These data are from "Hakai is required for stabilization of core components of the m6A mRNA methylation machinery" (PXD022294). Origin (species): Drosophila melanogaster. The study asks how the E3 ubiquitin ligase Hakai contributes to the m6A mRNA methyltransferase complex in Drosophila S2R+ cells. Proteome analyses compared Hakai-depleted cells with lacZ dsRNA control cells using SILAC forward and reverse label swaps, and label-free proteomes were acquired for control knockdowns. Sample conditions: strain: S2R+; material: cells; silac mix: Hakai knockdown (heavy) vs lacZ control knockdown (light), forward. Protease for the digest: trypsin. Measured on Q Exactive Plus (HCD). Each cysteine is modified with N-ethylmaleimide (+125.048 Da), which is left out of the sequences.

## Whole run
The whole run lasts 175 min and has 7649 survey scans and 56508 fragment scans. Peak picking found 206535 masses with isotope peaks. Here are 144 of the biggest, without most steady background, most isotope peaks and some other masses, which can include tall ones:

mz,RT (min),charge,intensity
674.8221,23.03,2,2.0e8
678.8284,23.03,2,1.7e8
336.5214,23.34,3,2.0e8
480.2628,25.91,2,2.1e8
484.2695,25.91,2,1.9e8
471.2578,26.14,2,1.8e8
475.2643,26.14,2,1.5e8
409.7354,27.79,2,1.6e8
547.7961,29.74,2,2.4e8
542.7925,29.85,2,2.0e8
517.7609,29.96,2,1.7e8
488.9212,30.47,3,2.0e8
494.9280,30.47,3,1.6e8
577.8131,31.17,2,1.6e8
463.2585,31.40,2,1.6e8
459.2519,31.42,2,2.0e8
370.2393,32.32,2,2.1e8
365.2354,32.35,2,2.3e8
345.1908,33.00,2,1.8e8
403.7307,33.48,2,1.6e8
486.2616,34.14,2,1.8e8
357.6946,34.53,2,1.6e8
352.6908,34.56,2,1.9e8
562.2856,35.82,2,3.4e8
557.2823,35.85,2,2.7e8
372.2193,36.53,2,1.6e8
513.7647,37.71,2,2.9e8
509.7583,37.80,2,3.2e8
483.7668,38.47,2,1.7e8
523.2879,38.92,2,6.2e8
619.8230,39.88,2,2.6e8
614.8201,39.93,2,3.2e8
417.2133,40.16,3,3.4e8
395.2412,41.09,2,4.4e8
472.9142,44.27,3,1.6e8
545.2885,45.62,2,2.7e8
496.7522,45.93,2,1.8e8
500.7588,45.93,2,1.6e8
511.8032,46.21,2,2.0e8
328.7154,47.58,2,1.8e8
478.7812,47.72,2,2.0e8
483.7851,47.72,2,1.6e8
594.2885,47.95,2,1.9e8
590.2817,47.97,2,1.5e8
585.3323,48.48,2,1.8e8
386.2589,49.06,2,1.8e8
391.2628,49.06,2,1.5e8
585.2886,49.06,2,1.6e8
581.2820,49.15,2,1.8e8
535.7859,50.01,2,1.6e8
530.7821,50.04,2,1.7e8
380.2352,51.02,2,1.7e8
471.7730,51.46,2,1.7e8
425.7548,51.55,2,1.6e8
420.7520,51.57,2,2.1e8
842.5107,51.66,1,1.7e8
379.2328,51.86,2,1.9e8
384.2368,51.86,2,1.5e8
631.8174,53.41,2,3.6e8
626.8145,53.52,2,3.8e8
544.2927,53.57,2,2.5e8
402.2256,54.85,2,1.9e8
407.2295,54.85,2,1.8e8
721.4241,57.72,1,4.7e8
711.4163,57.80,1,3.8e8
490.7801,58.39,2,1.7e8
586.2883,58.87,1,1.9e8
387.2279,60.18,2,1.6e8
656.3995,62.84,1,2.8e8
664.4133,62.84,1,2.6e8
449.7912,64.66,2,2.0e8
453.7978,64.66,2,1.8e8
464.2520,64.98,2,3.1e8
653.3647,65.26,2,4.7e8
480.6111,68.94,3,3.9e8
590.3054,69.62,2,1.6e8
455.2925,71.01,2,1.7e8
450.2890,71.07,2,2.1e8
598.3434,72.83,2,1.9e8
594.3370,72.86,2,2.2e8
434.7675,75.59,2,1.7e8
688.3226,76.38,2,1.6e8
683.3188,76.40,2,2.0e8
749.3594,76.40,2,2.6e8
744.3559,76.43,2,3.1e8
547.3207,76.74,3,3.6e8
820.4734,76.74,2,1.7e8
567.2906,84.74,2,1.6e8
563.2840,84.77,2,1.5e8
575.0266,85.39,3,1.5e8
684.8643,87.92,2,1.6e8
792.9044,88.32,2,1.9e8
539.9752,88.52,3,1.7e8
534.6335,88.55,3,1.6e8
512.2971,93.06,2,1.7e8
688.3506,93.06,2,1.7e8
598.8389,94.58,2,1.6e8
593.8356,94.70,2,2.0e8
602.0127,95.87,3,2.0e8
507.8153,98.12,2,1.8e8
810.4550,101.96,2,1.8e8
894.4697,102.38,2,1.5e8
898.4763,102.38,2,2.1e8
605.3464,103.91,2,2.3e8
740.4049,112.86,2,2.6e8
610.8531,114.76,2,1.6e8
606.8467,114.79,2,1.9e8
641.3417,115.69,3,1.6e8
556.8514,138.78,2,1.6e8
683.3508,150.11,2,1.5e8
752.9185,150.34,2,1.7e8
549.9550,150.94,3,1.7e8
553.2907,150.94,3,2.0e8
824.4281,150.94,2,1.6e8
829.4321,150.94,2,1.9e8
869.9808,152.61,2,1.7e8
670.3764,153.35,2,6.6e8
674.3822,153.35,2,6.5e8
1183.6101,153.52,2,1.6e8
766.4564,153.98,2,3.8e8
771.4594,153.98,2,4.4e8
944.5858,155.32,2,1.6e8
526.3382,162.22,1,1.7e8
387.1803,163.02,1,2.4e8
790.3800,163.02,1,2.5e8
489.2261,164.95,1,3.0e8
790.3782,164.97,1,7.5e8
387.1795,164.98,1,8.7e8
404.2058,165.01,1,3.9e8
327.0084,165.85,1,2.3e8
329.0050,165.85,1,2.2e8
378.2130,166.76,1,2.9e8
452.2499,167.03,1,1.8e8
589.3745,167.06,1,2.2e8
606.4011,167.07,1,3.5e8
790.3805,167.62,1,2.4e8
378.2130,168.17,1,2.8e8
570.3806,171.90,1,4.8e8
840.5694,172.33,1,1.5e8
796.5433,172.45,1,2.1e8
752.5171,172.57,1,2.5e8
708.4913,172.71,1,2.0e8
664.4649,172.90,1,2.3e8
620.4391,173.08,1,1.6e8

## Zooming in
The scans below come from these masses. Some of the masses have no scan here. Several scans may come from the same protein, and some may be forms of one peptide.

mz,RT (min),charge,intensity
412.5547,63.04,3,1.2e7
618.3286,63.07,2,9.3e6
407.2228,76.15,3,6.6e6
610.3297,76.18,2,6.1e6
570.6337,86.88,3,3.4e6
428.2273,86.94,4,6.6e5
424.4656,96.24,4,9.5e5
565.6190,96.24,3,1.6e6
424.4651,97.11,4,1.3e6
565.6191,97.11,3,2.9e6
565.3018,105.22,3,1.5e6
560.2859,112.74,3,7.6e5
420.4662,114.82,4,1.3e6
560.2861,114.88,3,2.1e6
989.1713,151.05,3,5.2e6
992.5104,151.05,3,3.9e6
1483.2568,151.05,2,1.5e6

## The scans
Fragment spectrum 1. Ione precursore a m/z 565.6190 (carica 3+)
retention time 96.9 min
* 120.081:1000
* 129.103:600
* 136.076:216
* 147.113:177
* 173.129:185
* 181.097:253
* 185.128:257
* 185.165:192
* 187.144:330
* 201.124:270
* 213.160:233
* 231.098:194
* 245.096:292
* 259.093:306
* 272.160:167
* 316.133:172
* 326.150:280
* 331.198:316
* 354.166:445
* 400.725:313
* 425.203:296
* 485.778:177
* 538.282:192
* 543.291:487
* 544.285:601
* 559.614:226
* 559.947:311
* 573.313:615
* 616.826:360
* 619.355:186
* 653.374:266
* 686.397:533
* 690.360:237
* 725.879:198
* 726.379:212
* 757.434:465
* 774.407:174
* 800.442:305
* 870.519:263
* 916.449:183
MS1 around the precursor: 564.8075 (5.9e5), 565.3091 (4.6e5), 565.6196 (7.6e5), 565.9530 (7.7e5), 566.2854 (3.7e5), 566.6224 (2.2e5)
Top candidate: M[Oxidation]PAFFN[Deamidated]GIFGHKPSK (confidence 98%)
From: LD05247p (Dmel\CG8839, Q7K2E1)
Ions assigned:
ion	m/z
immonium F	120.08
y1-H2O	129.10
y1	147.11
b2-CH4SO	181.10
b2	245.10
b3	316.13
y3	331.20
y7(2+)	400.73
y9(2+)	485.78
y10(2+)	543.29
prec-CH4SO(3+)	544.29
prec-H2O(3+)	559.61
prec-NH3(3+)	559.95
y11(2+)	616.83
y6	653.37
y12(2+)	690.36
y13(2+)	725.88
y13(2+) isotope	726.38
y14(2+)	774.41
y7	800.44

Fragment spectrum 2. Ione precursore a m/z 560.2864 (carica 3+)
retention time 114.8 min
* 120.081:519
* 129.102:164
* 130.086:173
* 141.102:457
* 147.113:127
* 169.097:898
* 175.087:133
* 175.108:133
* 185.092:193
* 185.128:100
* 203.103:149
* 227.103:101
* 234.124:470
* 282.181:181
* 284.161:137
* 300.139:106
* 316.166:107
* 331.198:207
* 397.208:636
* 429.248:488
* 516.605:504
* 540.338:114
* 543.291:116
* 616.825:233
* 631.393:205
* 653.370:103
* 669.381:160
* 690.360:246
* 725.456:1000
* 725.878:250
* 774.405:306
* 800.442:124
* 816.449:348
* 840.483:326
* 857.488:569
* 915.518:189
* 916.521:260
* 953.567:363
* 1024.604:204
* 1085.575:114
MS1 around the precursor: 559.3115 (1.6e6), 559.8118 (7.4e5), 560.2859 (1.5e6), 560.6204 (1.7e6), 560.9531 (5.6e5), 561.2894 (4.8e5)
Compared with scan 1, this peptide measures about 16.00 Da lighter. The peaks in common include that scan's y3, y6, y7, y10(2+), y11(2+), y12(2+), y13(2+) and y14(2+). Moved by the same mass: scan 1's b3 to 300.14.
Top candidate: MPAFFN[Deamidated]GIFGHKPSK (confidence 95%)
From: LD05247p (Dmel\CG8839, Q7K2E1)
Ions assigned:
ion	m/z
immonium F	120.08
y1-H2O	129.10
y1-NH3	130.09
y1	147.11
b3	300.14
int. PAF	316.17
y3	331.20
y14(3+)	516.61
y10(2+)	543.29
y11(2+)	616.83
y6	653.37
y12(2+)	690.36
y13(2+)	725.88
y14(2+)	774.41
y7	800.44
y10	1085.58

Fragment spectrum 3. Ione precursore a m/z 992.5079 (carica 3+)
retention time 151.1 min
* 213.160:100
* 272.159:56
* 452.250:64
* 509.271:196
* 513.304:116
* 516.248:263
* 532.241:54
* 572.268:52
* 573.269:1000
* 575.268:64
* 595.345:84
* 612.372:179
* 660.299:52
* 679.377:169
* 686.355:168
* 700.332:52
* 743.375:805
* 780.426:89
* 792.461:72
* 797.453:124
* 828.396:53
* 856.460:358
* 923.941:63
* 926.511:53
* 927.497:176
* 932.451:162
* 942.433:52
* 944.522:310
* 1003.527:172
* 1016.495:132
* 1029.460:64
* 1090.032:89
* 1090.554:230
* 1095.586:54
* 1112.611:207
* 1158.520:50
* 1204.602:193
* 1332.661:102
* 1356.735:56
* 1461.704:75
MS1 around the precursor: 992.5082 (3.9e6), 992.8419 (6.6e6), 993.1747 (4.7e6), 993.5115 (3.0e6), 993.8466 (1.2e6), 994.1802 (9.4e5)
Top candidate: LVVSNVGQFPAPFSAEQNSFLGLGPM[Oxidation]SR[Label:13C(6)15N(4)] (confidence 99%)
From: LD05247p (Dmel\CG8839, Q7K2E1)
Ions assigned:
ion	m/z
b2	213.16
y2	272.16
y4-CH4SO	452.25
y5-CH4SO	509.27
b5	513.30
y4	516.25
int. PFSAE	532.24
y5	573.27
b6-NH3	595.35
b6	612.37
int. PFSAEQ	660.30
y7-CH4SO	679.38
y6	686.36
y7	743.38
b8-NH3	780.43
y8-CH4SO	792.46
b8	797.45
y8	856.46
y17-NH3(2+)	923.94
b9-H2O	926.51
b9-NH3	927.50
y17(2+)	932.45
b9	944.52
y9	1003.53
y19(2+)	1016.50
y20(2+)	1090.03
y10	1090.55
b11-NH3	1095.59
b11	1112.61
y11	1204.60
y12	1332.66
b13	1356.74
y13	1461.70

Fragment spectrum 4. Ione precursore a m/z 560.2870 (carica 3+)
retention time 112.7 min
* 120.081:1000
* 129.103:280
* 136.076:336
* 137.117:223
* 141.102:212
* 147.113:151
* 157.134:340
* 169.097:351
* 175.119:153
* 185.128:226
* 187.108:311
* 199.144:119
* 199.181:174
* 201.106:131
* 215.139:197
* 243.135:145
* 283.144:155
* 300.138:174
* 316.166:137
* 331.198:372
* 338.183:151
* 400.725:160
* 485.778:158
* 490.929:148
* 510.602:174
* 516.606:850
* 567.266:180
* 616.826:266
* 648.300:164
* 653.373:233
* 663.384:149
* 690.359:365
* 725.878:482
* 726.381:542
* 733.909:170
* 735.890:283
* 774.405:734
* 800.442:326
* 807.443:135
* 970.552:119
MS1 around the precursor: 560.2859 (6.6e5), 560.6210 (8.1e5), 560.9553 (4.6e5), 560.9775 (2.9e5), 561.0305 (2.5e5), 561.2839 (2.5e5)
The same precursor as scan 2, but 2 min earlier. Recurring here: scan 2's y3, y6, y7, y11(2+), y12(2+), y13(2+), y14(2+) and y14(3+).
Top candidate: MPAFFN[Deamidated]GIFGHKPSK (confidence 98%)
From: LD05247p (Dmel\CG8839, Q7K2E1)
Ions assigned:
ion	m/z
immonium F	120.08
y1-H2O	129.10
int. PA-CO	141.10
y1	147.11
int. PA	169.10
a2	201.11
b3	300.14
int. PAF	316.17
y3	331.20
y7(2+)	400.73
y9(2+)	485.78
y14(3+)	516.61
y11(2+)	616.83
y6	653.37
y12(2+)	690.36
y13(2+)	725.88
y13(2+) isotope	726.38
y14(2+)	774.41
y7	800.44
y9	970.55

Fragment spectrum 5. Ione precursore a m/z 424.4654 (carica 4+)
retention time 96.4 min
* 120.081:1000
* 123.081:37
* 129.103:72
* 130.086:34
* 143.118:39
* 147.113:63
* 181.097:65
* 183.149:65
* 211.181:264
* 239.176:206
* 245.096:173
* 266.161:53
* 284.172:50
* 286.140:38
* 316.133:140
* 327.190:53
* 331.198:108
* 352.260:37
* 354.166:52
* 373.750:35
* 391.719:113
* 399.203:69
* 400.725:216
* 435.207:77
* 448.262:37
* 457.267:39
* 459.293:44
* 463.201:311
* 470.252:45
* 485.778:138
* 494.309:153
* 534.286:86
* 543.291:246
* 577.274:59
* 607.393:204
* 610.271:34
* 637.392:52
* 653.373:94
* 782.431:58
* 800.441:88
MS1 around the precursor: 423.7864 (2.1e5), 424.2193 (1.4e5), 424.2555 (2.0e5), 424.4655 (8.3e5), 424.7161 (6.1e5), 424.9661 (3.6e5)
The same neutral mass as scan 1, at another charge and at about the same time. The peaks in common include that scan's b3, y1, y3, y6, y7, y7(2+), y9(2+) and y10(2+).
Top candidate: M[Oxidation]PAFFN[Deamidated]GIFGHKPSK (confidence 98%)
From: LD05247p (Dmel\CG8839, Q7K2E1)
Ions assigned:
ion	m/z
immonium F	120.08
y1-H2O	129.10
y1-NH3	130.09
y1	147.11
b2-CH4SO	181.10
b2	245.10
int. HK	266.16
int. N[Deamidated]GI	286.14
b3	316.13
y6(2+)	327.19
y3	331.20
y7-H2O(2+)	391.72
b4-CH4SO	399.20
y7(2+)	400.73
a4	435.21
y8-H2O(2+)	448.26
y8(2+)	457.27
y4	459.29
b4	463.20
int. FGHK	470.25
y9(2+)	485.78
y10-H2O(2+)	534.29
y10(2+)	543.29
b5	610.27
y6	653.37
y7-H2O	782.43
y7	800.44

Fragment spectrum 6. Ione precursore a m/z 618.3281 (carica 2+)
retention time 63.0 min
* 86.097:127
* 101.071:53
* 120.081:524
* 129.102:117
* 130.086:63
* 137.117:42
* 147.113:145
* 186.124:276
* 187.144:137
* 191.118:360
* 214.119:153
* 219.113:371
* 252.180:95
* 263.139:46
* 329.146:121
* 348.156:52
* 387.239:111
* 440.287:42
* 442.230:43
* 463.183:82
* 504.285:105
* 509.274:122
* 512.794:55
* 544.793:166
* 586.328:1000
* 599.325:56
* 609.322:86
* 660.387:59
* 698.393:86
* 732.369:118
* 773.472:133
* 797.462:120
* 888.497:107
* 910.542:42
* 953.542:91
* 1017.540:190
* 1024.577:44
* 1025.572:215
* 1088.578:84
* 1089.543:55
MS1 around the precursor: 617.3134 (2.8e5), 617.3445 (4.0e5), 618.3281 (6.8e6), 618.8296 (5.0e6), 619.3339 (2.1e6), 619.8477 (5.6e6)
Top candidate: FAEDLRPM[Oxidation]LK (confidence 99%)
From: LD05247p (Dmel\CG8839, Q7K2E1)
Ions assigned:
ion	m/z
immonium L/I	86.10
immonium F	120.08
y1-H2O	129.10
y1-NH3	130.09
y1	147.11
a2	191.12
b2	219.11
b3	348.16
y6(2+)	387.24
y4-CH4SO	440.29
b4	463.18
y4	504.29
y8(2+)	509.27
y9-CH4SO(2+)	512.79
y9(2+)	544.79
prec-CH4SO(2+)	586.33
prec-H2O(2+)	609.32
y5	660.39
b6	732.37
y6	773.47
y7	888.50
y8-CH4SO	953.54
y8	1017.54
y9-CH4SO	1024.58
y9	1088.58
b9	1089.54

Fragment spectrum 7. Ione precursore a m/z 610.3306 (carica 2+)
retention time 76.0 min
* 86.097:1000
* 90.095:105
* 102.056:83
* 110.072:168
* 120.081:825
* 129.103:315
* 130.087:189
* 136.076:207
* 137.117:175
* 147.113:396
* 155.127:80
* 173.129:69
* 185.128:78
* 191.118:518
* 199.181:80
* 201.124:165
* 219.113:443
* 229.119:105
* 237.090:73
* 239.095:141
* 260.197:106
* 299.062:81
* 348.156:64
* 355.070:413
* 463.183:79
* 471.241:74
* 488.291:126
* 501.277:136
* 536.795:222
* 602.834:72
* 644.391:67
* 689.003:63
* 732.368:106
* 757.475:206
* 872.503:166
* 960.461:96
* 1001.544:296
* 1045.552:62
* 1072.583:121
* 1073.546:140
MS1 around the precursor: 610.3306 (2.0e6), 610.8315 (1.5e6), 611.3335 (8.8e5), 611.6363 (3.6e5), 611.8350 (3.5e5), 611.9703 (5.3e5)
Relative to scan 6, the neutral mass is about 15.99 Da lighter. The peaks in common include scan 6's b2, b3, b4, b6 and y1. Shifted by that mass: scan 6's b9 to 1073.55, y4 to 488.29, y5 to 644.39, y6 to 757.48, y7 to 872.50.
Top candidate: FAEDLRPMLK (confidence 99%)
From: LD05247p (Dmel\CG8839, Q7K2E1)
Ions assigned:
ion	m/z
immonium L/I	86.10
immonium E	102.06
immonium F	120.08
y1-H2O	129.10
y1-NH3	130.09
y1	147.11
a2	191.12
int. DL-CO	201.12
b2	219.11
int. DL	229.12
y2	260.20
b3	348.16
b4	463.18
y4	488.29
y8(2+)	501.28
y9(2+)	536.80
y5	644.39
b6	732.37
y6	757.48
y7	872.50
b8	960.46
y8	1001.54
a9	1045.55
y9	1072.58
b9	1073.55

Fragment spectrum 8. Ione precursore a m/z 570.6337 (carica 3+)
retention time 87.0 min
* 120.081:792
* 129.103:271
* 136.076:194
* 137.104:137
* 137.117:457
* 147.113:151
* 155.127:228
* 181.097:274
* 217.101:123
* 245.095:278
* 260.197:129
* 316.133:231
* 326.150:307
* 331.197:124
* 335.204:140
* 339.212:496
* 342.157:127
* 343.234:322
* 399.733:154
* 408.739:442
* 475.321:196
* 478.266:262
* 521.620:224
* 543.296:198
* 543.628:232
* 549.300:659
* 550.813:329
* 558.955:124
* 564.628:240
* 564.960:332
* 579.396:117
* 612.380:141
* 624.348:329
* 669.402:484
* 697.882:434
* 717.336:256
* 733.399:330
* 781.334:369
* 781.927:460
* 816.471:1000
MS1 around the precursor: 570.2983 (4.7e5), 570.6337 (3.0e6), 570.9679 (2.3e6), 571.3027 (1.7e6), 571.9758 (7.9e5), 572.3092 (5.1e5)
Relative to scan 1, the neutral mass is about 15.04 Da heavier. Recurring here: scan 1's b2 and b3. Shifted by that mass, divided by the ion's charge: scan 1's y10(2+) to 550.81, y11(2+) to 624.35, y12(2+) to 697.88, y13(2+) to 733.40, y14(2+) to 781.93.
Top candidate: M[Oxidation]PAFFNGIFGHK[Label:13C(6)15N(2)]PSK[Label:13C(6)15N(2)] (confidence 99%)
From: LD05247p (Dmel\CG8839, Q7K2E1)
Ions assigned:
ion	m/z
immonium F	120.08
y1-H2O	137.12
y1	155.13
b2-CH4SO	181.10
a2	217.10
b2	245.10
b3	316.13
int. GHK[Label:13C(6)15N(2)]	331.20
y6(2+)	335.20
y3	339.21
int. FGH	342.16
y7-H2O(2+)	399.73
y7(2+)	408.74
y4	475.32
int. FGHK[Label:13C(6)15N(2)]	478.27
y14(3+)	521.62
prec-CH4SO(3+)	549.30
y10(2+)	550.81
prec-H2O(3+)	564.63
prec-NH3(3+)	564.96
y5	612.38
y11(2+)	624.35
y6	669.40
y12(2+)	697.88
b7-CH4SO	717.34
y13(2+)	733.40
b7	781.33
y14(2+)	781.93
y7	816.47

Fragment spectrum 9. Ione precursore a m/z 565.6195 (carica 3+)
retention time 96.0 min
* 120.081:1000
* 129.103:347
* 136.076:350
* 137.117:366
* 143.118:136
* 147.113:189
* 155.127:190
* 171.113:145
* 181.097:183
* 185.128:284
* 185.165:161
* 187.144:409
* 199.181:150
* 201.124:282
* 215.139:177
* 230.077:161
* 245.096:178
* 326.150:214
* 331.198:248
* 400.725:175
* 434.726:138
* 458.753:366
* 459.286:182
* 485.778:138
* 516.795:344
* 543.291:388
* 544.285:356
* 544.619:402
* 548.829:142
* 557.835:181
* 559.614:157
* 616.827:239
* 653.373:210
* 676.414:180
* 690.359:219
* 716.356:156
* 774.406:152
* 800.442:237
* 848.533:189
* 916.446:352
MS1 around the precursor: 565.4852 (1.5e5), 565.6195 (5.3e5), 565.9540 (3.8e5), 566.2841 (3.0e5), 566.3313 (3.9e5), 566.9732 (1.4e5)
Same precursor as scan 1. Shared peaks include scan 1's y6, y7, y7(2+), y9(2+), y10(2+), y11(2+), y12(2+) and y14(2+).
Top candidate: M[Oxidation]PAFFN[Deamidated]GIFGHKPSK (confidence 98%)
From: LD05247p (Dmel\CG8839, Q7K2E1)
Ions assigned:
ion	m/z
immonium F	120.08
y1-H2O	129.10
y1	147.11
b2-CH4SO	181.10
b2	245.10
y3	331.20
y7(2+)	400.73
y9(2+)	485.78
y10(2+)	543.29
prec-CH4SO(3+)	544.29
prec-CH4SO(3+) isotope	544.62
prec-H2O(3+)	559.61
y11(2+)	616.83
y6	653.37
y12(2+)	690.36
y14(2+)	774.41
y7	800.44

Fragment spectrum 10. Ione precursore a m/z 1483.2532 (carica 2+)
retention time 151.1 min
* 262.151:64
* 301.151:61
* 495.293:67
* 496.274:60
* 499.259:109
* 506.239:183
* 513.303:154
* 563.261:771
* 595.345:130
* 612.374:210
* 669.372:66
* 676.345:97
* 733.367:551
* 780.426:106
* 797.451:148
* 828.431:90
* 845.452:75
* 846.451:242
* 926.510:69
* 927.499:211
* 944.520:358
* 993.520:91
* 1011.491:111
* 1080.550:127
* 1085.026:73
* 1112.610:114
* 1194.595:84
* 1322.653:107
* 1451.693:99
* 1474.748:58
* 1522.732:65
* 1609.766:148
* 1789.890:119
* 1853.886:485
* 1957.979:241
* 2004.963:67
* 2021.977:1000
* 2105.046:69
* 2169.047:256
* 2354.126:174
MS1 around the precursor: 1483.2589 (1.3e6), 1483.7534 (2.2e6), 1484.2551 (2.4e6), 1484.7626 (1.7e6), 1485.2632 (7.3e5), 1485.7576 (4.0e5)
Against scan 3, the neutral mass is about 10.01 Da lighter. Recurring here: that scan's b5, b6, b8, b9 and b11. Moved by the same mass: scan 3's y2 to 262.15, y4 to 506.24, y5 to 563.26, y6 to 676.35, y7 to 733.37.
Top candidate: LVVSNVGQFPAPFSAEQNSFLGLGPM[Oxidation]SR (confidence 99%)
From: LD05247p (Dmel\CG8839, Q7K2E1)
Ions assigned:
ion	m/z
y2	262.15
int. VSN	301.15
b5-H2O	495.29
b5-NH3	496.27
y5-CH4SO	499.26
y4	506.24
b5	513.30
y5	563.26
b6-NH3	595.35
b6	612.37
y7-CH4SO	669.37
y6	676.35
y7	733.37
b8-NH3	780.43
b8	797.45
y8	846.45
b9-H2O	926.51
b9-NH3	927.50
b9	944.52
y9	993.52
y19(2+)	1011.49
y10	1080.55
y20(2+)	1085.03
b11	1112.61
y11	1194.60
y12	1322.65
y13	1451.69
prec-NH3(2+)	1474.75
y14	1522.73
y15	1609.77
y17-CH4SO	1789.89
y17	1853.89
y19-CH4SO	1957.98
y19-NH3	2004.96
y19	2021.98
y20-CH4SO	2105.05
y20	2169.05
y22	2354.13

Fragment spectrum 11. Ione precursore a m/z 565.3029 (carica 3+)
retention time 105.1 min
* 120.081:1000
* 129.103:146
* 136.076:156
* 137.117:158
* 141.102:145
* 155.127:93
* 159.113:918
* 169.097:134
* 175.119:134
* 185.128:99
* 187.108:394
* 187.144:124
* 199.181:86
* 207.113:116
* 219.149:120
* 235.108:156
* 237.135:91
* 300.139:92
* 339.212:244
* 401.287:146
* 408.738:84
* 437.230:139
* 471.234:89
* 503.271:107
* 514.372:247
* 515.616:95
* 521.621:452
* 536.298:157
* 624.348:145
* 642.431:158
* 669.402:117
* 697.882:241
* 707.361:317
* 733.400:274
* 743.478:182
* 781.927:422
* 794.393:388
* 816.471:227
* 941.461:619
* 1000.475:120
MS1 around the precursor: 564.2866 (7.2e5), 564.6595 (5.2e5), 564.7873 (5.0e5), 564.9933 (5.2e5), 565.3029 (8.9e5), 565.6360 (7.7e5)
Relative to scan 8, this peptide measures about 15.99 Da lighter. The peaks in common include that scan's y6, y7, y7(2+), y11(2+), y12(2+), y13(2+), y14(2+) and y14(3+). Moved by the same mass: that scan's b3 to 300.14.
Top candidate: MPAFFNGIFGHK[Label:13C(6)15N(2)]PSK[Label:13C(6)15N(2)] (confidence 99%)
From: LD05247p (Dmel\CG8839, Q7K2E1)
Ions assigned:
ion	m/z
immonium F	120.08
y1-H2O	137.12
y1	155.13
b3	300.14
y3	339.21
y7(2+)	408.74
y14(3+)	521.62
y11(2+)	624.35
y6	669.40
y12(2+)	697.88
y13(2+)	733.40
y14(2+)	781.93
y7	816.47

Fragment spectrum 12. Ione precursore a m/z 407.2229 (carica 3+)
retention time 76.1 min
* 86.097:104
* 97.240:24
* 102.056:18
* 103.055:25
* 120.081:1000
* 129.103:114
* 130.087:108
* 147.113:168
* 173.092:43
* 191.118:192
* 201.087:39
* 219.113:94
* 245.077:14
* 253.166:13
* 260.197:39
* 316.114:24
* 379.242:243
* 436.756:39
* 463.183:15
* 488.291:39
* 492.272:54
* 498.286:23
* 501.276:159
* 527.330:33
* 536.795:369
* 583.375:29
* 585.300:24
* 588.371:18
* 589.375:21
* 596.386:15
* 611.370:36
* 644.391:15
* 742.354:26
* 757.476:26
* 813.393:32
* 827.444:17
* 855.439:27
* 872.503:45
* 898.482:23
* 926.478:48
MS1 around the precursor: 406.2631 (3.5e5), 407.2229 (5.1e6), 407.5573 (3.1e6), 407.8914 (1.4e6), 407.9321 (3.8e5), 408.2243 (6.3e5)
The same neutral mass as scan 7, at another charge and at about the same time. Recurring here: scan 7's y1, y2, y4, y5, y6, y7, y8(2+) and y9(2+).
Top candidate: FAEDLRPMLK (confidence 99%)
From: LD05247p (Dmel\CG8839, Q7K2E1)
Ions assigned:
ion	m/z
immonium L/I	86.10
immonium E	102.06
immonium F	120.08
y1-H2O	129.10
y1-NH3	130.09
y1	147.11
int. AE-CO	173.09
a2	191.12
int. AE	201.09
b2	219.11
int. ED	245.08
y2	260.20
int. AED	316.11
y6(2+)	379.24
y7(2+)	436.76
b4	463.18
y4	488.29
y8-H2O(2+)	492.27
int. LRPM	498.29
y8(2+)	501.28
y9(2+)	536.80
y5	644.39
y6	757.48
y7	872.50

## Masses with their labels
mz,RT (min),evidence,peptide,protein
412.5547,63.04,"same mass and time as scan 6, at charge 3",FAEDLRPM[Oxidation]LK,LD05247p (Q7K2E1)
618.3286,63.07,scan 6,FAEDLRPM[Oxidation]LK,LD05247p (Q7K2E1)
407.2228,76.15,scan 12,FAEDLRPMLK,LD05247p (Q7K2E1)
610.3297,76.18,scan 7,FAEDLRPMLK,LD05247p (Q7K2E1)
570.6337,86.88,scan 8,M[Oxidation]PAFFNGIFGHK[Label:13C(6)15N(2)]PSK[Label:13C(6)15N(2)],LD05247p (Q7K2E1)
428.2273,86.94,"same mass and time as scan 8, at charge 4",M[Oxidation]PAFFNGIFGHK[Label:13C(6)15N(2)]PSK[Label:13C(6)15N(2)],LD05247p (Q7K2E1)
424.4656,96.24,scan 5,M[Oxidation]PAFFN[Deamidated]GIFGHKPSK,LD05247p (Q7K2E1)
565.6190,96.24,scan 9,M[Oxidation]PAFFN[Deamidated]GIFGHKPSK,LD05247p (Q7K2E1)
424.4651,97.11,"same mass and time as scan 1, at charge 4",M[Oxidation]PAFFN[Deamidated]GIFGHKPSK,LD05247p (Q7K2E1)
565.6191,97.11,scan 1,M[Oxidation]PAFFN[Deamidated]GIFGHKPSK,LD05247p (Q7K2E1)
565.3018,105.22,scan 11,MPAFFNGIFGHK[Label:13C(6)15N(2)]PSK[Label:13C(6)15N(2)],LD05247p (Q7K2E1)
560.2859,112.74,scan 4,MPAFFN[Deamidated]GIFGHKPSK,LD05247p (Q7K2E1)
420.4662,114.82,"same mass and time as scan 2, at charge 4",MPAFFN[Deamidated]GIFGHKPSK,LD05247p (Q7K2E1)
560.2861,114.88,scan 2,MPAFFN[Deamidated]GIFGHKPSK,LD05247p (Q7K2E1)
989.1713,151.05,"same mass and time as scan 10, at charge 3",LVVSNVGQFPAPFSAEQNSFLGLGPM[Oxidation]SR,LD05247p (Q7K2E1)
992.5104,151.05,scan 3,LVVSNVGQFPAPFSAEQNSFLGLGPM[Oxidation]SR[Label:13C(6)15N(4)],LD05247p (Q7K2E1)
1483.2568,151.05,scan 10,LVVSNVGQFPAPFSAEQNSFLGLGPM[Oxidation]SR,LD05247p (Q7K2E1)

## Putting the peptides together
- Scans 1, 2, 3, 4, 5, 6, 7, 8, 9, 10, 11 and 12: 3 peptides of LD05247p (Dmel\CG8839, Q7K2E1). These scans cover residues 230-282 of its 529 residues.